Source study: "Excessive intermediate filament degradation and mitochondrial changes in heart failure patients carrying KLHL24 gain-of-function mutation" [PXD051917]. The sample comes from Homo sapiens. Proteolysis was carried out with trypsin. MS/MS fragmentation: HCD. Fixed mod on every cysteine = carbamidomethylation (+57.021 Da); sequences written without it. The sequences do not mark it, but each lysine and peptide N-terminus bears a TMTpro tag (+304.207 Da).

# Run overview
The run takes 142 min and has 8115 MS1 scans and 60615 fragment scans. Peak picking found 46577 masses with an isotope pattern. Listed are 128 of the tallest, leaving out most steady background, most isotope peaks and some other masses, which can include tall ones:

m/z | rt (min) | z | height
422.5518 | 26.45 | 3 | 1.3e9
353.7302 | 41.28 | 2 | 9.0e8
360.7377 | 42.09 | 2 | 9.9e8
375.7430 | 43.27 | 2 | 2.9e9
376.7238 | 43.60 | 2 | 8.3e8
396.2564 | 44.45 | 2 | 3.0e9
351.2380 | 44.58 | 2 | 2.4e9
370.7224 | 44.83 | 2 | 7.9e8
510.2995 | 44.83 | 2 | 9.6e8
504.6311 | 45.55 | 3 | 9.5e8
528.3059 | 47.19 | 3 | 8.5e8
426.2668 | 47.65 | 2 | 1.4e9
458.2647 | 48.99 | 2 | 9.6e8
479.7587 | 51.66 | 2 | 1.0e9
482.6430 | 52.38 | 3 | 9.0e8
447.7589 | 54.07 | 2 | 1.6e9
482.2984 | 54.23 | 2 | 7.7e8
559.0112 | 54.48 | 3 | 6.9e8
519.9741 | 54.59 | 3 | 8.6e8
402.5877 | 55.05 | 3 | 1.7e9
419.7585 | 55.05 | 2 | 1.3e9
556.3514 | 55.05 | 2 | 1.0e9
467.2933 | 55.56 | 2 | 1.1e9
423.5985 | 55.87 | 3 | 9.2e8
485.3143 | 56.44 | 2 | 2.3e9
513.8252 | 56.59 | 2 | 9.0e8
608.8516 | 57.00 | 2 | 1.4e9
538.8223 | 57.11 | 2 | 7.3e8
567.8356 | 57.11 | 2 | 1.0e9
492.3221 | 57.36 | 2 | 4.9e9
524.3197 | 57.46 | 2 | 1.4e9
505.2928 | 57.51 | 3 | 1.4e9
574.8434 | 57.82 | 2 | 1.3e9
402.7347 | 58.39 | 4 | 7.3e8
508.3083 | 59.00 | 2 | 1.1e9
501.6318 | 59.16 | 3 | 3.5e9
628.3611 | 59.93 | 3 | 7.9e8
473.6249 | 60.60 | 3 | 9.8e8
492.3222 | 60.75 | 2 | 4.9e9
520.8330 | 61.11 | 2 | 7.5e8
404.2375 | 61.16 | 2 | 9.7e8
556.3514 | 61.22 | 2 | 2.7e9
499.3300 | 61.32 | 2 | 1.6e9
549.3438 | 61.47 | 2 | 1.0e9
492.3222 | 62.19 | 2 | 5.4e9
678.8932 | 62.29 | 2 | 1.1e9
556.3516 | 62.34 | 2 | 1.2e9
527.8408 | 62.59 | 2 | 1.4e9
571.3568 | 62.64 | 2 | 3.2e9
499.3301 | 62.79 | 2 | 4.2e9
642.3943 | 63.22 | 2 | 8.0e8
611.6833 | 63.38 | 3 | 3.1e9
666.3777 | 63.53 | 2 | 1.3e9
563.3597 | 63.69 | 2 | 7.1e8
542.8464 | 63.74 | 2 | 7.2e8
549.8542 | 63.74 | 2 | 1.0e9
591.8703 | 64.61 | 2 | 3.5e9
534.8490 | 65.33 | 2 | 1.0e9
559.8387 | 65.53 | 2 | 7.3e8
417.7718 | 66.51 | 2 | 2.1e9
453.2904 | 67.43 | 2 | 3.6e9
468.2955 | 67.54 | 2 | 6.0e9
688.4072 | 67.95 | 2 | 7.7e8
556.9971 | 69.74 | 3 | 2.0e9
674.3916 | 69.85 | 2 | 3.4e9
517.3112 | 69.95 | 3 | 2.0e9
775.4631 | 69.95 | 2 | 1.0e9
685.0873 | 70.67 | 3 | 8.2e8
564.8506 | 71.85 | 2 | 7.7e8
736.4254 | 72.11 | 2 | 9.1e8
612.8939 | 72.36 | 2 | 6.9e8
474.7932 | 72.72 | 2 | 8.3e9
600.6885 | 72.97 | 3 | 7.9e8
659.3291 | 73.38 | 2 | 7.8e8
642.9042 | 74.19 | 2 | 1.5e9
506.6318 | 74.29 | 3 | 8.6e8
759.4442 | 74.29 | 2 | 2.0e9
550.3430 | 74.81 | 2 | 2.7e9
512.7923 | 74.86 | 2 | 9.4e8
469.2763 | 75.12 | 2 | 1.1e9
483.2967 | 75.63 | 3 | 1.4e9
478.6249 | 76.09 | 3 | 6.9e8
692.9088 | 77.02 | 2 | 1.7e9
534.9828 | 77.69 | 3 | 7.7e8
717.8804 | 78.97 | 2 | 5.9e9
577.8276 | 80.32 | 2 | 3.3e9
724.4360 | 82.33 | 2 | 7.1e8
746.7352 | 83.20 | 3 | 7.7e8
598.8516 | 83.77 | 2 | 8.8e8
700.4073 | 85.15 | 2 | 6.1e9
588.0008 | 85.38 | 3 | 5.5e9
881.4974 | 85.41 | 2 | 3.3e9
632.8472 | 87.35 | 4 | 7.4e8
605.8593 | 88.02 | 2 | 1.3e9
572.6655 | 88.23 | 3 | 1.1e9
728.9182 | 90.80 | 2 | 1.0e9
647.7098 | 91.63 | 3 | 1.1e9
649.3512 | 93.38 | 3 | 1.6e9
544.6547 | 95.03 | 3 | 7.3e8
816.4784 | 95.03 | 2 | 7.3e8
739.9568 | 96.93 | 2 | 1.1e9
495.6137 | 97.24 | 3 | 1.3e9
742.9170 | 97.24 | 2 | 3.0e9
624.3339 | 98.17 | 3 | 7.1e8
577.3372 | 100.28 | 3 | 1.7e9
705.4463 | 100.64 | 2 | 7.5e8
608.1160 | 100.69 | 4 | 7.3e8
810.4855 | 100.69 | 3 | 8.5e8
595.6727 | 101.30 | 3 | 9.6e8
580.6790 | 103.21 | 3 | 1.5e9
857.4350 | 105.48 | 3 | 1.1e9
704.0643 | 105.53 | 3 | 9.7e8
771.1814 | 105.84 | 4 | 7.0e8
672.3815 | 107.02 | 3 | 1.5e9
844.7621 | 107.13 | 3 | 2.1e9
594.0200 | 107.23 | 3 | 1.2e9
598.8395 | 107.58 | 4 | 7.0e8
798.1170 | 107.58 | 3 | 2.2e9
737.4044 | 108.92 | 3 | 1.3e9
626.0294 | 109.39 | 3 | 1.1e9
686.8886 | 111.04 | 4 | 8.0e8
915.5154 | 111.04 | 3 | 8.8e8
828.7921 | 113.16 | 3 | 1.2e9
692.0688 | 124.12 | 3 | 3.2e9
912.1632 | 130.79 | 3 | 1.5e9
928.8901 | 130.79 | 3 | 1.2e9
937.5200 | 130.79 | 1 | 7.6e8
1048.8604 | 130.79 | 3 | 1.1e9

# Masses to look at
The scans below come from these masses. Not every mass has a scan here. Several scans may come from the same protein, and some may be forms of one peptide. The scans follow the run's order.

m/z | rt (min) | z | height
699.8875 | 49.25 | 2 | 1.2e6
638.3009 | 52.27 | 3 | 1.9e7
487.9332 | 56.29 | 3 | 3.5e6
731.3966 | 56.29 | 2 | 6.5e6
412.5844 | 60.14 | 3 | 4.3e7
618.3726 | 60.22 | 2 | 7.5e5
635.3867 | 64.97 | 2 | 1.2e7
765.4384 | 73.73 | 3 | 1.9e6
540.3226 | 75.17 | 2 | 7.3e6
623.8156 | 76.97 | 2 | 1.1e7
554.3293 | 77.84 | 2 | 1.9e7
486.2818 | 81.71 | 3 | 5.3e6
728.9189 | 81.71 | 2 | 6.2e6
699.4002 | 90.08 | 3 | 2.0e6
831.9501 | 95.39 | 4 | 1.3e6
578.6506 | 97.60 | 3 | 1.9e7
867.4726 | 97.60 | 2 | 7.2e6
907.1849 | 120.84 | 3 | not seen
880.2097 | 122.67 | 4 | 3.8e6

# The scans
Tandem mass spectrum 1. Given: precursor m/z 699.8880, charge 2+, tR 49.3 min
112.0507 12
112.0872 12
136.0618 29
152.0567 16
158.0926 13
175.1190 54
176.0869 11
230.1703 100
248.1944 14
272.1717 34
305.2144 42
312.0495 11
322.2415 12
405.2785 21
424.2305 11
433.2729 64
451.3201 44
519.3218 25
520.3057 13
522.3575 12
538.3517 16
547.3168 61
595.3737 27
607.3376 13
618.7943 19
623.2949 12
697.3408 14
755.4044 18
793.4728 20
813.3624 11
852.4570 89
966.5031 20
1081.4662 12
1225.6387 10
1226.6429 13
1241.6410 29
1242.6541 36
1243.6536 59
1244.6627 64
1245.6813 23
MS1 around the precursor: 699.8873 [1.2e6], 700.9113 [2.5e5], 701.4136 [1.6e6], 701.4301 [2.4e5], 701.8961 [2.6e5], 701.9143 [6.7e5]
Call: QNPCGSK
Confidence in the match: firm
Could also be: none
Identified fragments:
112.0507 12 none
112.0872 12 none
136.0618 29 none
152.0567 16 none
158.0926 13 none
175.1190 54 none
176.0869 11 none
230.1703 100 none
248.1944 14 none
272.1717 34 none
305.2144 42 whole tag
312.0495 11 none
322.2415 12 none
405.2785 21 a1
424.2305 11 none
433.2729 64 b1
451.3201 44 y1
519.3218 25 a2
520.3057 13 none
522.3575 12 none
538.3517 16 y2
547.3168 61 b2
595.3737 27 y3
607.3376 13 none
618.7943 19 none
623.2949 12 none
697.3408 14 none
755.4044 18 y4
793.4728 20 none
813.3624 11 none
852.4570 89 y5
966.5031 20 y6
1081.4662 12 none
1225.6387 10 none
1226.6429 13 none
1241.6410 29 none
1242.6541 36 none
1243.6536 59 none
1244.6627 64 none
1245.6813 23 none

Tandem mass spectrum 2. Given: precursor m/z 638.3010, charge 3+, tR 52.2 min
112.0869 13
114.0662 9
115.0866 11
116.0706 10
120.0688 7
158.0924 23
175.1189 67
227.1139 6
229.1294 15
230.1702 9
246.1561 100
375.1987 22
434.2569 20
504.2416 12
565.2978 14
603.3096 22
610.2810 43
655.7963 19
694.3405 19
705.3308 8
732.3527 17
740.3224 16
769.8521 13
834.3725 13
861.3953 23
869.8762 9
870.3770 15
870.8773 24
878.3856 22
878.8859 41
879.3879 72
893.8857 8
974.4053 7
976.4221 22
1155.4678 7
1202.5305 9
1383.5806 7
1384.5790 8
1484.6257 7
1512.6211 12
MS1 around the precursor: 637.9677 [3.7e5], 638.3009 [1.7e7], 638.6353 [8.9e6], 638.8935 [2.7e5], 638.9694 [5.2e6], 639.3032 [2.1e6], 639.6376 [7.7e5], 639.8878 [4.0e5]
Call: EMESRDEEVEEAR
Confidence in the match: firm
Could also be: none
Identified fragments:
112.0869 13 imm(R-NH3)
114.0662 9 none
115.0866 11 none
116.0706 10 none
120.0688 7 none
158.0924 23 y1-NH3
175.1189 67 y1
227.1139 6 none
229.1294 15 y2-NH3
230.1702 9 none
246.1561 100 y2
375.1987 22 y3
434.2569 20 b1
504.2416 12 y4
565.2978 14 b2
603.3096 22 y5
610.2810 43 y10++
655.7963 19 b8++
694.3405 19 b3
705.3308 8 b9++
732.3527 17 y6
740.3224 16 y12++
769.8521 13 b10++
834.3725 13 b11++
861.3953 23 y7
869.8762 9 none
870.3770 15 none
870.8773 24 none
878.3856 22 none
878.8859 41 none
879.3879 72 none
893.8857 8 none
974.4053 7 none
976.4221 22 y8
1155.4678 7 none
1202.5305 9 y10-NH3
1383.5806 7 none
1384.5790 8 none
1484.6257 7 none
1512.6211 12 none

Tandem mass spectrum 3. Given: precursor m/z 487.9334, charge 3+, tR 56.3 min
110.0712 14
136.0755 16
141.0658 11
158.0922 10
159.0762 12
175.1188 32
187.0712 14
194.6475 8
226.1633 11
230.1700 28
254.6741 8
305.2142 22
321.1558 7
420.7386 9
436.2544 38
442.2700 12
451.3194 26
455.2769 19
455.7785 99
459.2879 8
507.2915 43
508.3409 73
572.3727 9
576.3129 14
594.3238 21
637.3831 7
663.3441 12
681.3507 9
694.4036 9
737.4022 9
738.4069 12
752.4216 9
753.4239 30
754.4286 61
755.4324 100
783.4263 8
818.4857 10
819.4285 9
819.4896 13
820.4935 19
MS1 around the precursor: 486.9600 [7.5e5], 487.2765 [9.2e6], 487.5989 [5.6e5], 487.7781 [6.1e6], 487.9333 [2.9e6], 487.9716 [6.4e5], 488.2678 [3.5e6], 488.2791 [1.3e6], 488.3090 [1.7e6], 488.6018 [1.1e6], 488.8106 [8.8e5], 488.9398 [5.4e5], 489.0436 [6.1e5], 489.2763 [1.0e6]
Call: MASSSGEGK
Confidence in the match: firm
Could also be: none
Identified fragments:
110.0712 14 none
136.0755 16 none
141.0658 11 none
158.0922 10 none
159.0762 12 none
175.1188 32 none
187.0712 14 none
194.6475 8 none
226.1633 11 y1++
230.1700 28 none
254.6741 8 y2++
305.2142 22 whole tag
321.1558 7 none
420.7386 9 none
436.2544 38 b1
442.2700 12 none
451.3194 26 y1
455.2769 19 none
455.7785 99 none
459.2879 8 none
507.2915 43 b2
508.3409 73 y2
572.3727 9 none
576.3129 14 b3-H2O
594.3238 21 b3
637.3831 7 y3
663.3441 12 b4-H2O
681.3507 9 b4
694.4036 9 y4
737.4022 9 none
738.4069 12 none
752.4216 9 none
753.4239 30 none
754.4286 61 none
755.4324 100 none
783.4263 8 none
818.4857 10 none
819.4285 9 none
819.4896 13 none
820.4935 19 none

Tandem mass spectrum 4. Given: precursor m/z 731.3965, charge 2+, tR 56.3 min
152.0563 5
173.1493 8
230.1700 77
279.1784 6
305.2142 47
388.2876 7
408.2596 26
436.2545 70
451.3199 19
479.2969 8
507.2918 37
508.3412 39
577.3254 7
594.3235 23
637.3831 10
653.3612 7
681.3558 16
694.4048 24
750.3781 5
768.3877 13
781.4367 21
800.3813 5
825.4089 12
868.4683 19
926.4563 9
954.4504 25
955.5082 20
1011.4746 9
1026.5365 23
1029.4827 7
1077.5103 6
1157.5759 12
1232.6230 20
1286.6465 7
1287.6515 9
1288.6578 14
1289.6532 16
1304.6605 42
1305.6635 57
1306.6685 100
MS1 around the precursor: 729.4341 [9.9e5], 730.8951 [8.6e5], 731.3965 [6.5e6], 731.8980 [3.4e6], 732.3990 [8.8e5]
The same neutral mass as scan 3, in a different charge state and at about the same time. Shared peaks include scan 3's b1, b2, b3, b4, y1, y2, y3 and y4.
Call: MASSSGEGK
Confidence in the match: firm
Could also be: none
Identified fragments:
152.0563 5 none
173.1493 8 none
230.1700 77 none
279.1784 6 none
305.2142 47 whole tag
388.2876 7 none
408.2596 26 a1
436.2545 70 b1
451.3199 19 y1
479.2969 8 a2
507.2918 37 b2
508.3412 39 y2
577.3254 7 none
594.3235 23 b3
637.3831 10 y3
653.3612 7 a4
681.3558 16 b4
694.4048 24 y4
750.3781 5 b5-H2O
768.3877 13 b5
781.4367 21 y5
800.3813 5 none
825.4089 12 b6
868.4683 19 y6
926.4563 9 a7
954.4504 25 b7
955.5082 20 y7
1011.4746 9 b8
1026.5365 23 y8
1029.4827 7 none
1077.5103 6 none
1157.5759 12 none
1232.6230 20 none
1286.6465 7 none
1287.6515 9 none
1288.6578 14 none
1289.6532 16 none
1304.6605 42 none
1305.6635 57 none
1306.6685 100 none

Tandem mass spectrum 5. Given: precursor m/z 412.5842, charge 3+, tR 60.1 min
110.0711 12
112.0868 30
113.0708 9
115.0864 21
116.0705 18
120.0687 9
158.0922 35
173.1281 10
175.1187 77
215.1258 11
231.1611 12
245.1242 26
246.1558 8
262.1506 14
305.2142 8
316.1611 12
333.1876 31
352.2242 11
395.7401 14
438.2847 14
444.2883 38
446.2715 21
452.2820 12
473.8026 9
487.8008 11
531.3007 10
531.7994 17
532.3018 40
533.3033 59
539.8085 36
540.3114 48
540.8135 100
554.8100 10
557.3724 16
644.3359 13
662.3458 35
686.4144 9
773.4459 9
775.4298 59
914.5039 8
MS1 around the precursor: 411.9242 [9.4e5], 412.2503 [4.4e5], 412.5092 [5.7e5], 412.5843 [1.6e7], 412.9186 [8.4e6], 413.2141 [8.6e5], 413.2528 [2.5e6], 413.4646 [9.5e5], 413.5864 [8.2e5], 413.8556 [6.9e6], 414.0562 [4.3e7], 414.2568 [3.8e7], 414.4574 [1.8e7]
Call: RLESLASR
Confidence in the match: firm
Could also be: none
Identified fragments:
110.0711 12 none
112.0868 30 imm(R-NH3)
113.0708 9 none
115.0864 21 none
116.0705 18 none
120.0687 9 none
158.0922 35 y1-NH3
173.1281 10 none
175.1187 77 y1
215.1258 11 y4-NH3++
231.1611 12 b1++
245.1242 26 y2-NH3
246.1558 8 none
262.1506 14 y2
305.2142 8 whole tag
316.1611 12 y3-NH3
333.1876 31 y3
352.2242 11 b3++
395.7401 14 b4++
438.2847 14 none
444.2883 38 none
446.2715 21 y4
452.2820 12 b5++
473.8026 9 none
487.8008 11 b6++
531.3007 10 none
531.7994 17 none
532.3018 40 none
533.3033 59 y5
539.8085 36 none
540.3114 48 none
540.8135 100 none
554.8100 10 none
557.3724 16 b2-NH3
644.3359 13 y6-H2O
662.3458 35 y6
686.4144 9 b3-NH3
773.4459 9 b4-NH3
775.4298 59 y7
914.5039 8 none

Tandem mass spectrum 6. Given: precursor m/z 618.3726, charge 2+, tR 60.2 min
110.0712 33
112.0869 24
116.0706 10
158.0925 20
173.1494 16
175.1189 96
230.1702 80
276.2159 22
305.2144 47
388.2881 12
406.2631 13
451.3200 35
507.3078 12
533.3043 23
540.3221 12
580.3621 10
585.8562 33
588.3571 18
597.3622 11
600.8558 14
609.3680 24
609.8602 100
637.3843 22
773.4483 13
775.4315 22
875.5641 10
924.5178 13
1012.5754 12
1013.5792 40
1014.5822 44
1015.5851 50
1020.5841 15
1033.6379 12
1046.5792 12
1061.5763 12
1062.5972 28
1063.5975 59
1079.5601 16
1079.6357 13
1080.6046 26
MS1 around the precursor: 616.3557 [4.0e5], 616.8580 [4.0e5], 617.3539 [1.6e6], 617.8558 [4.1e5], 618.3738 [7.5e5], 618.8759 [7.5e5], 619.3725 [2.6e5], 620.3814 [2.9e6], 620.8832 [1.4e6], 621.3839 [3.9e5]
Same neutral mass as scan 5, in a different charge state and at about the same time. The peaks in common include scan 5's y1, y5 and y7.
Call: RLESLASR
Confidence in the match: good
Could also be: none
Identified fragments:
110.0712 33 none
112.0869 24 imm(R-NH3)
116.0706 10 none
158.0925 20 y1-NH3
173.1494 16 none
175.1189 96 y1
230.1702 80 none
276.2159 22 none
305.2144 47 whole tag
388.2881 12 none
406.2631 13 none
451.3200 35 none
507.3078 12 none
533.3043 23 y5
540.3221 12 none
580.3621 10 none
585.8562 33 none
588.3571 18 none
597.3622 11 none
600.8558 14 none
609.3680 24 prec-H2O++
609.8602 100 prec-NH3++
637.3843 22 none
773.4483 13 b4-NH3
775.4315 22 y7
875.5641 10 none
924.5178 13 none
1012.5754 12 none
1013.5792 40 none
1014.5822 44 none
1015.5851 50 none
1020.5841 15 none
1033.6379 12 none
1046.5792 12 none
1061.5763 12 none
1062.5972 28 none
1063.5975 59 none
1079.5601 16 none
1079.6357 13 none
1080.6046 26 none

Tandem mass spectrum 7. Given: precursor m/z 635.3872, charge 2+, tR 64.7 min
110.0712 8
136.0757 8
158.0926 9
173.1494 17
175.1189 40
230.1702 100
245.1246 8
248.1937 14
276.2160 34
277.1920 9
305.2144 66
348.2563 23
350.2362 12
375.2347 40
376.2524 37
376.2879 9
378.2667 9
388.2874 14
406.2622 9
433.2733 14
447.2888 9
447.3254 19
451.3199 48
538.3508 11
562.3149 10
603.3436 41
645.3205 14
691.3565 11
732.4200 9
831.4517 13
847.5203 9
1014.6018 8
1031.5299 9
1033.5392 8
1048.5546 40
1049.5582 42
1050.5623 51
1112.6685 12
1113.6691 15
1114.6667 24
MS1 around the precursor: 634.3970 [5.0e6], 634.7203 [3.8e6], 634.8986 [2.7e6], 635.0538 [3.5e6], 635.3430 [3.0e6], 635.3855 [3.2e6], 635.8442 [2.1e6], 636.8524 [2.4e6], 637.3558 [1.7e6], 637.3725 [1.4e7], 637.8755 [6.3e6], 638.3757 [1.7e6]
Call: AALGDSK
Confidence in the match: good
Could also be: AAGEVSK [speculative]
The evidence is split between these peptides.
Identified fragments (best match):
110.0712 8 none
136.0757 8 none
158.0926 9 none
173.1494 17 none
175.1189 40 none
230.1702 100 none
245.1246 8 none
248.1937 14 none
276.2160 34 none
277.1920 9 none
305.2144 66 whole tag
348.2563 23 a1
350.2362 12 none
375.2347 40 none
376.2524 37 b1
376.2879 9 none
378.2667 9 none
388.2874 14 none
406.2622 9 none
433.2733 14 none
447.2888 9 b2
447.3254 19 none
451.3199 48 y1
538.3508 11 y2
562.3149 10 none
603.3436 41 none
645.3205 14 none
691.3565 11 none
732.4200 9 b5
831.4517 13 none
847.5203 9 none
1014.6018 8 none
1031.5299 9 none
1033.5392 8 none
1048.5546 40 none
1049.5582 42 none
1050.5623 51 none
1112.6685 12 none
1113.6691 15 none
1114.6667 24 none

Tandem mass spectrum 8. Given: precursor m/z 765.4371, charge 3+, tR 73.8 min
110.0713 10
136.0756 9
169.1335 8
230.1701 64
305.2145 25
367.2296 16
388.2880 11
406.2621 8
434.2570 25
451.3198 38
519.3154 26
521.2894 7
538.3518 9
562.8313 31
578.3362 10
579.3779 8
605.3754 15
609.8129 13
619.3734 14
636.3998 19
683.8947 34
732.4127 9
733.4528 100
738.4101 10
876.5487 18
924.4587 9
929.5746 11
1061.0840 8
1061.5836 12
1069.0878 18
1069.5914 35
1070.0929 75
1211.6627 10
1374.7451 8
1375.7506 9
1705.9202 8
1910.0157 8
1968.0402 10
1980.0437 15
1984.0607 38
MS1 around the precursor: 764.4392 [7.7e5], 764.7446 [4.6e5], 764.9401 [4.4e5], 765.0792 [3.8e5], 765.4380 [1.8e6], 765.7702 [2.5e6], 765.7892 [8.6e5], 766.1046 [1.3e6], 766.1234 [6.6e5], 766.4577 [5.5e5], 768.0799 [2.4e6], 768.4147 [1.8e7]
Call: ESTGTSGPLQRPQLSK
Confidence in the match: good
Could also be: none
Identified fragments:
110.0713 10 none
136.0756 9 none
169.1335 8 none
230.1701 64 none
305.2145 25 whole tag
367.2296 16 none
388.2880 11 none
406.2621 8 a1
434.2570 25 b1
451.3198 38 y1
519.3154 26 none
521.2894 7 b2
538.3518 9 y2
562.8313 31 none
578.3362 10 none
579.3779 8 none
605.3754 15 none
609.8129 13 none
619.3734 14 none
636.3998 19 none
683.8947 34 none
732.4127 9 none
733.4528 100 none
738.4101 10 none
876.5487 18 y5
924.4587 9 b7
929.5746 11 none
1061.0840 8 none
1061.5836 12 none
1069.0878 18 none
1069.5914 35 none
1070.0929 75 none
1211.6627 10 none
1374.7451 8 none
1375.7506 9 none
1705.9202 8 none
1910.0157 8 none
1968.0402 10 none
1980.0437 15 none
1984.0607 38 none

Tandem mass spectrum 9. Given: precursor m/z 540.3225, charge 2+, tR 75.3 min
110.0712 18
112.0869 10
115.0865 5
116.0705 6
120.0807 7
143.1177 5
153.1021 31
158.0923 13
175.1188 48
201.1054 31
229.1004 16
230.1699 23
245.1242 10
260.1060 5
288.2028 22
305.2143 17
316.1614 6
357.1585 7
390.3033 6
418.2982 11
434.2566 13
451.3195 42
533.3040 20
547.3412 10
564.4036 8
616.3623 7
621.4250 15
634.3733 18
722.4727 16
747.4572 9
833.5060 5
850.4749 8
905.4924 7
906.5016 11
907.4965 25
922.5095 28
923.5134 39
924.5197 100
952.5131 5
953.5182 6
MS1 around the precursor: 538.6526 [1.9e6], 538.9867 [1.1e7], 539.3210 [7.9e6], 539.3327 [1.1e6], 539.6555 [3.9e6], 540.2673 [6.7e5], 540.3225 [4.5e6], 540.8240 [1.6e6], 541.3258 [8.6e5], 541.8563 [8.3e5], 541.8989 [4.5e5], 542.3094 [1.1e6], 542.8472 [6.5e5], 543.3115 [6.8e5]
Call: LESLASR
Confidence in the match: firm
Could also be: none
Identified fragments:
110.0712 18 none
112.0869 10 imm(R-NH3)
115.0865 5 none
116.0705 6 none
120.0807 7 none
143.1177 5 none
153.1021 31 none
158.0923 13 y1-NH3
175.1188 48 y1
201.1054 31 none
229.1004 16 none
230.1699 23 none
245.1242 10 y2-NH3
260.1060 5 none
288.2028 22 none
305.2143 17 whole tag
316.1614 6 y3-NH3
357.1585 7 none
390.3033 6 a1
418.2982 11 b1
434.2566 13 none
451.3195 42 none
533.3040 20 y5
547.3412 10 b2
564.4036 8 none
616.3623 7 b3-H2O
621.4250 15 none
634.3733 18 b3
722.4727 16 none
747.4572 9 b4
833.5060 5 none
850.4749 8 none
905.4924 7 none
906.5016 11 none
907.4965 25 none
922.5095 28 none
923.5134 39 none
924.5197 100 none
952.5131 5 none
953.5182 6 none

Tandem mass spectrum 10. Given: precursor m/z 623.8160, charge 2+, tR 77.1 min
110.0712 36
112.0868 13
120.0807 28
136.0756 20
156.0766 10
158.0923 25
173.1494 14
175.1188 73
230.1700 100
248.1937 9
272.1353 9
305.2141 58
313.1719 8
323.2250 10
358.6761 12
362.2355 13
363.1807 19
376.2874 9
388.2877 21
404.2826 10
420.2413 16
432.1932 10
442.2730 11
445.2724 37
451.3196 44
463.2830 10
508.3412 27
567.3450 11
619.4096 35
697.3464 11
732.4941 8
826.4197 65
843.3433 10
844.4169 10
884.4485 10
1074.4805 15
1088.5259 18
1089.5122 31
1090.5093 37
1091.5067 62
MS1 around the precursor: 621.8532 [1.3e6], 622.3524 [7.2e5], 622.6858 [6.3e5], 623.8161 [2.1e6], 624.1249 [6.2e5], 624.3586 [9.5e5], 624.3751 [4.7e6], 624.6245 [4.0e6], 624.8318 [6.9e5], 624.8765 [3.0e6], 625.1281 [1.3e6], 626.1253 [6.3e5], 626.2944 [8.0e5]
Call: VYMGEMGR
Confidence in the match: good
Could also be: none
Identified fragments:
110.0712 36 none
112.0868 13 imm(R-NH3)
120.0807 28 none
136.0756 20 imm(Y)
156.0766 10 none
158.0923 25 y1-NH3
173.1494 14 none
175.1188 73 y1
230.1700 100 none
248.1937 9 none
272.1353 9 none
305.2141 58 whole tag
313.1719 8 none
323.2250 10 none
358.6761 12 none
362.2355 13 none
363.1807 19 y3
376.2874 9 a1
388.2877 21 none
404.2826 10 b1
420.2413 16 none
432.1932 10 none
442.2730 11 none
445.2724 37 none
451.3196 44 none
463.2830 10 none
508.3412 27 none
567.3450 11 b2
619.4096 35 none
697.3464 11 none
732.4941 8 none
826.4197 65 none
843.3433 10 y7
844.4169 10 none
884.4485 10 b5
1074.4805 15 none
1088.5259 18 none
1089.5122 31 none
1090.5093 37 none
1091.5067 62 none

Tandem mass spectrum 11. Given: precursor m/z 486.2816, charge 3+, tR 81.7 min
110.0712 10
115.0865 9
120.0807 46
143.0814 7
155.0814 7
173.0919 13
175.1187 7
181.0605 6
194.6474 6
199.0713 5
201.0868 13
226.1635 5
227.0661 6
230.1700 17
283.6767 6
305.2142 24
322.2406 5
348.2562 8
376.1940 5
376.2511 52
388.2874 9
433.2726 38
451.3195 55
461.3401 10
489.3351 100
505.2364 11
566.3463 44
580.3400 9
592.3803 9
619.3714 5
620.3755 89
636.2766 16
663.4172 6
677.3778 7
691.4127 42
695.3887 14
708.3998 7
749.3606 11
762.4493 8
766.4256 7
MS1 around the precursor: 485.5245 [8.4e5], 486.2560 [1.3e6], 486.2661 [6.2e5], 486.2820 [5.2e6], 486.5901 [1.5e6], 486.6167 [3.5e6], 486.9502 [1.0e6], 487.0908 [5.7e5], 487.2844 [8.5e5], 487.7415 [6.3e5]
Call: ALMAAEDK
Confidence in the match: firm
Could also be: none
Identified fragments:
110.0712 10 none
115.0865 9 internal AA-CO
120.0807 46 none
143.0814 7 internal AA
155.0814 7 none
173.0919 13 internal AE-CO
175.1187 7 none
181.0605 6 none
194.6474 6 none
199.0713 5 none
201.0868 13 internal AE
226.1635 5 y1++
227.0661 6 none
230.1700 17 none
283.6767 6 y2++
305.2142 24 whole tag
322.2406 5 none
348.2562 8 a1
376.1940 5 none
376.2511 52 b1
388.2874 9 none
433.2726 38 none
451.3195 55 y1
461.3401 10 a2
489.3351 100 b2
505.2364 11 none
566.3463 44 y2
580.3400 9 none
592.3803 9 a3
619.3714 5 none
620.3755 89 b3
636.2766 16 none
663.4172 6 a4
677.3778 7 y3-H2O
691.4127 42 b4
695.3887 14 y3
708.3998 7 none
749.3606 11 none
762.4493 8 b5
766.4256 7 y4

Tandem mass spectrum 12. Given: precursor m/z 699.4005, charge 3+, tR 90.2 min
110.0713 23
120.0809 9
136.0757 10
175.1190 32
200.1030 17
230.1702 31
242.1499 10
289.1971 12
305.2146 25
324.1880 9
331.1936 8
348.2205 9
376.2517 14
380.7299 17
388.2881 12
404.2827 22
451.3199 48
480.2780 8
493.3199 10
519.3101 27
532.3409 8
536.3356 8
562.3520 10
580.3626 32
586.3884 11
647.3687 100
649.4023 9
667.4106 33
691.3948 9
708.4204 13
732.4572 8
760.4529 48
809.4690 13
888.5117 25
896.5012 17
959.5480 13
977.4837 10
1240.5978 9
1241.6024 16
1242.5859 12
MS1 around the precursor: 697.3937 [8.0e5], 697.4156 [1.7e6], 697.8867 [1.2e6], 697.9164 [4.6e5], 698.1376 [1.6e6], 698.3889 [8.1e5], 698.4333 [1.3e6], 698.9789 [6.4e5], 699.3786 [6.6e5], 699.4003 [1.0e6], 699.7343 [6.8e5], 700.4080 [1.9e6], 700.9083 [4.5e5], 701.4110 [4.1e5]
Call: VDQLQAQLSTQEK
Confidence in the match: firm
Could also be: none
Identified fragments:
110.0713 23 none
120.0809 9 none
136.0757 10 none
175.1190 32 none
200.1030 17 internal QA
230.1702 31 none
242.1499 10 internal QL
289.1971 12 none
305.2146 25 whole tag
324.1880 9 none
331.1936 8 none
348.2205 9 none
376.2517 14 none
380.7299 17 none
388.2881 12 none
404.2827 22 b1
451.3199 48 y1
480.2780 8 none
493.3199 10 none
519.3101 27 b2
532.3409 8 none
536.3356 8 none
562.3520 10 y2-H2O
580.3626 32 y2
586.3884 11 none
647.3687 100 b3
649.4023 9 none
667.4106 33 none
691.3948 9 y3-NH3
708.4204 13 y3
732.4572 8 a4
760.4529 48 b4
809.4690 13 y4
888.5117 25 b5
896.5012 17 y5
959.5480 13 b6
977.4837 10 none
1240.5978 9 none
1241.6024 16 none
1242.5859 12 none

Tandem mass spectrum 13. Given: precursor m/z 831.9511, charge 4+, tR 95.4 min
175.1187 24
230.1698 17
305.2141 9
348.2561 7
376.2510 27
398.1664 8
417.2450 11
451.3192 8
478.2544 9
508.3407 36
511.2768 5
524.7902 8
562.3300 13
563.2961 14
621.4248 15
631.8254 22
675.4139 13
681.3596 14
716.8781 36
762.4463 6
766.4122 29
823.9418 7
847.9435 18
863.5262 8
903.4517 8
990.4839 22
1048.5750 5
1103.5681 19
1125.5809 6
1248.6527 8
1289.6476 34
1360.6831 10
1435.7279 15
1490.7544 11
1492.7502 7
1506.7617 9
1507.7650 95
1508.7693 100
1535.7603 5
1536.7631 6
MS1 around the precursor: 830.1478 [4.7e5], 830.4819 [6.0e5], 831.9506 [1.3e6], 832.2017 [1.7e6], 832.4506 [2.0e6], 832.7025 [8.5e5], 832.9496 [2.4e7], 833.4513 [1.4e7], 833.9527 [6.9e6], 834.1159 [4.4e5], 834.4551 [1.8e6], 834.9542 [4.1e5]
Call: IRYESGDHVAVYPANDSALVNQLGK
Confidence in the match: good
Could also be: none
Identified fragments:
175.1187 24 none
230.1698 17 none
305.2141 9 whole tag
348.2561 7 none
376.2510 27 none
398.1664 8 internal PAND
417.2450 11 none
451.3192 8 y1
478.2544 9 b10+++
508.3407 36 y2
511.2768 5 b11+++
524.7902 8 none
562.3300 13 none
563.2961 14 b7++
621.4248 15 y3
631.8254 22 b8++
675.4139 13 none
681.3596 14 b9++
716.8781 36 b10++
762.4463 6 none
766.4122 29 b11++
823.9418 7 none
847.9435 18 b12++
863.5262 8 y5
903.4517 8 none
990.4839 22 none
1048.5750 5 none
1103.5681 19 none
1125.5809 6 b7
1248.6527 8 none
1289.6476 34 none
1360.6831 10 none
1435.7279 15 none
1490.7544 11 none
1492.7502 7 none
1506.7617 9 none
1507.7650 95 none
1508.7693 100 none
1535.7603 5 none
1536.7631 6 none

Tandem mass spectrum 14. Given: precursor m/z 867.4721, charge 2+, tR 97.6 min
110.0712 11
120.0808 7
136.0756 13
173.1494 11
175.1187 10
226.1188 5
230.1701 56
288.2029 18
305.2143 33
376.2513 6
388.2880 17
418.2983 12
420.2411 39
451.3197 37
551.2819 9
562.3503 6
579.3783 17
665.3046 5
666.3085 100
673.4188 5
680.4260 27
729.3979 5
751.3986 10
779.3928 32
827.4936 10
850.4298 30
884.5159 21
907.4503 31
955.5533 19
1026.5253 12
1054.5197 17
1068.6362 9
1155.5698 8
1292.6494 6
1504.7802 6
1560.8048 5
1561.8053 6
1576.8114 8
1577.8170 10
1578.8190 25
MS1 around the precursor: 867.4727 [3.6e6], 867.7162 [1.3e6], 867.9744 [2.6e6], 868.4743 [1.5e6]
Call: DMDIAGFTQK
Confidence in the match: firm
Could also be: none
Identified fragments:
110.0712 11 none
120.0808 7 imm(F)
136.0756 13 none
173.1494 11 none
175.1187 10 none
226.1188 5 none
230.1701 56 none
288.2029 18 none
305.2143 33 whole tag
376.2513 6 none
388.2880 17 none
418.2983 12 none
420.2411 39 b1
451.3197 37 y1
551.2819 9 b2
562.3503 6 y2-NH3
579.3783 17 y2
665.3046 5 none
666.3085 100 b3
673.4188 5 none
680.4260 27 y3
729.3979 5 none
751.3986 10 a4
779.3928 32 b4
827.4936 10 y4
850.4298 30 b5
884.5159 21 y5
907.4503 31 b6
955.5533 19 y6
1026.5253 12 a7
1054.5197 17 b7
1068.6362 9 y7
1155.5698 8 b8
1292.6494 6 none
1504.7802 6 none
1560.8048 5 none
1561.8053 6 none
1576.8114 8 none
1577.8170 10 none
1578.8190 25 none

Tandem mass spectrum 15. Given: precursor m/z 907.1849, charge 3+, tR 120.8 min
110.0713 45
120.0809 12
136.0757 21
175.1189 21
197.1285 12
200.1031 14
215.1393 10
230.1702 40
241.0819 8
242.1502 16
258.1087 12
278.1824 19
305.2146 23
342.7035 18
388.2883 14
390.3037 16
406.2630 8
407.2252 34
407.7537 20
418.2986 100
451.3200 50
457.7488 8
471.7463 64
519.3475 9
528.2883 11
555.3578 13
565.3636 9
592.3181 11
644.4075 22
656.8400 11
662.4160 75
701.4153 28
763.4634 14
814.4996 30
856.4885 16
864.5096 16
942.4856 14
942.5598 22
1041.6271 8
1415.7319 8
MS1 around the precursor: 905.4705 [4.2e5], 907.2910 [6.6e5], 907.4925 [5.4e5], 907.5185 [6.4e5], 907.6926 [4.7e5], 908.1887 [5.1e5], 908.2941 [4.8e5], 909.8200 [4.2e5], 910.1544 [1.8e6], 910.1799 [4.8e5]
Call: IPEGIQVDSDGLITITTPNK
Confidence in the match: firm
Could also be: none
Identified fragments:
110.0713 45 none
120.0809 12 none
136.0757 21 none
175.1189 21 none
197.1285 12 internal IT-H2O
200.1031 14 none
215.1393 10 internal IT
230.1702 40 none
241.0819 8 none
242.1502 16 internal IQ
258.1087 12 none
278.1824 19 none
305.2146 23 whole tag
342.7035 18 none
388.2883 14 none
390.3037 16 a1
406.2630 8 none
407.2252 34 none
407.7537 20 none
418.2986 100 b1
451.3200 50 y1
457.7488 8 none
471.7463 64 none
519.3475 9 none
528.2883 11 none
555.3578 13 none
565.3636 9 y2
592.3181 11 none
644.4075 22 y3-H2O
656.8400 11 none
662.4160 75 y3
701.4153 28 b4
763.4634 14 y4
814.4996 30 b5
856.4885 16 none
864.5096 16 y5
942.4856 14 none
942.5598 22 b6
1041.6271 8 b7
1415.7319 8 b11

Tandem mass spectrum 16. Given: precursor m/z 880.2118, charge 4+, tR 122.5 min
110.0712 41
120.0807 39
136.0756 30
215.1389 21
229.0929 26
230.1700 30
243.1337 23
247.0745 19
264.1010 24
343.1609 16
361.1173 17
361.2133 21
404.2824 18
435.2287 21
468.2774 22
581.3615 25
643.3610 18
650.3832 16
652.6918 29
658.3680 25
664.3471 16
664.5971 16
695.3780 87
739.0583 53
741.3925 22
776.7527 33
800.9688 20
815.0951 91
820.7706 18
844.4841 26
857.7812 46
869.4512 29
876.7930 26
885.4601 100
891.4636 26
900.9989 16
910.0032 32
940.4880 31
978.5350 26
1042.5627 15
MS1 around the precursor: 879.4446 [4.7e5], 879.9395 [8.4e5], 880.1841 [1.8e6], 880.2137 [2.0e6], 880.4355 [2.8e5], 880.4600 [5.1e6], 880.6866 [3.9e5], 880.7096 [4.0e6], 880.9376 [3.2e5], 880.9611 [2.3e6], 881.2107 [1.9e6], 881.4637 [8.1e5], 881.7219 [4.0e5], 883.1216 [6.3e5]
Call: VAHAKEENLSMHQMLDQTLLELNNM
Confidence in the match: firm
Could also be: none
Identified fragments:
110.0712 41 imm(H)
120.0807 39 none
136.0756 30 none
215.1389 21 internal TL
229.0929 26 internal NN
230.1700 30 none
243.1337 23 internal LE
247.0745 19 y2-NH3
264.1010 24 y2
343.1609 16 none
361.1173 17 y3-NH3
361.2133 21 none
404.2824 18 b1
435.2287 21 none
468.2774 22 none
581.3615 25 none
643.3610 18 none
650.3832 16 none
652.6918 29 b12+++
658.3680 25 none
664.3471 16 none
664.5971 16 none
695.3780 87 b13+++
739.0583 53 b14+++
741.3925 22 none
776.7527 33 b15+++
800.9688 20 b9++
815.0951 91 b16+++
820.7706 18 none
844.4841 26 b10++
857.7812 46 b17+++
869.4512 29 none
876.7930 26 none
885.4601 100 none
891.4636 26 b18+++
900.9989 16 b11-H2O++
910.0032 32 b11++
940.4880 31 none
978.5350 26 b12++
1042.5627 15 b13++

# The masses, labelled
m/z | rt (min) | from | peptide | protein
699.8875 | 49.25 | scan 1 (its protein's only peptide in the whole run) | QNPCGSK | CDKN1A (rests on one peptide)
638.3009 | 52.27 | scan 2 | EMESRDEEVEEAR | MYO18A
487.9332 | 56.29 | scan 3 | MASSSGEGK | POR
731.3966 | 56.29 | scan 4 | MASSSGEGK | POR
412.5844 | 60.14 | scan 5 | RLESLASR | MYO18A
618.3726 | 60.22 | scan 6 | RLESLASR | MYO18A
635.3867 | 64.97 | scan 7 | AALGDSK | EIF4ENIF1
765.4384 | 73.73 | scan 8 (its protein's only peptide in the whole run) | ESTGTSGPLQRPQLSK | NHEJ1 (rests on one peptide)
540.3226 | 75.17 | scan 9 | LESLASR | MYO18A
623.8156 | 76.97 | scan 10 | VYMGEMGR | POR
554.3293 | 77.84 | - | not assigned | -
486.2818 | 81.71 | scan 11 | ALMAAEDK | TPM1 (or a close relative)
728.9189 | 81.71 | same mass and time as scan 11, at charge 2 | ALMAAEDK | TPM1 (or a close relative)
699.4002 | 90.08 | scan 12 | VDQLQAQLSTQEK | CALCOCO2
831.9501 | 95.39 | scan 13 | IRYESGDHVAVYPANDSALVNQLGK | POR
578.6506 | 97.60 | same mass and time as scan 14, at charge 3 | DMDIAGFTQK | MYO18A
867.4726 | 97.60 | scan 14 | DMDIAGFTQK | MYO18A
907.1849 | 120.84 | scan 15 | IPEGIQVDSDGLITITTPNK | EFL1
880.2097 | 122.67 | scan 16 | VAHAKEENLSMHQMLDQTLLELNNM | TPM1 (or a close relative)

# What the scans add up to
- Scans 2, 5, 6, 9 and 14: 4 peptides of Unconventional myosin-XVIIIa (MYO18A, Q92614). These scans cover residues 1506-1515, 1589-1601 and 1840-1847 of its 2054 residues.
- Scans 3, 4, 10 and 13: 3 peptides of NADPH--cytochrome P450 reductase (POR, P16435). These scans cover residues 258-265, 312-336 and 405-413 of its 677 residues.
- Scans 11 and 16: 2 peptides of Isoform 3 of Tropomyosin alpha-1 chain (TPM1, P09493-3). These scans cover residues 206-213 and 260-284 of its 284 residues. Each could also come from a close relative.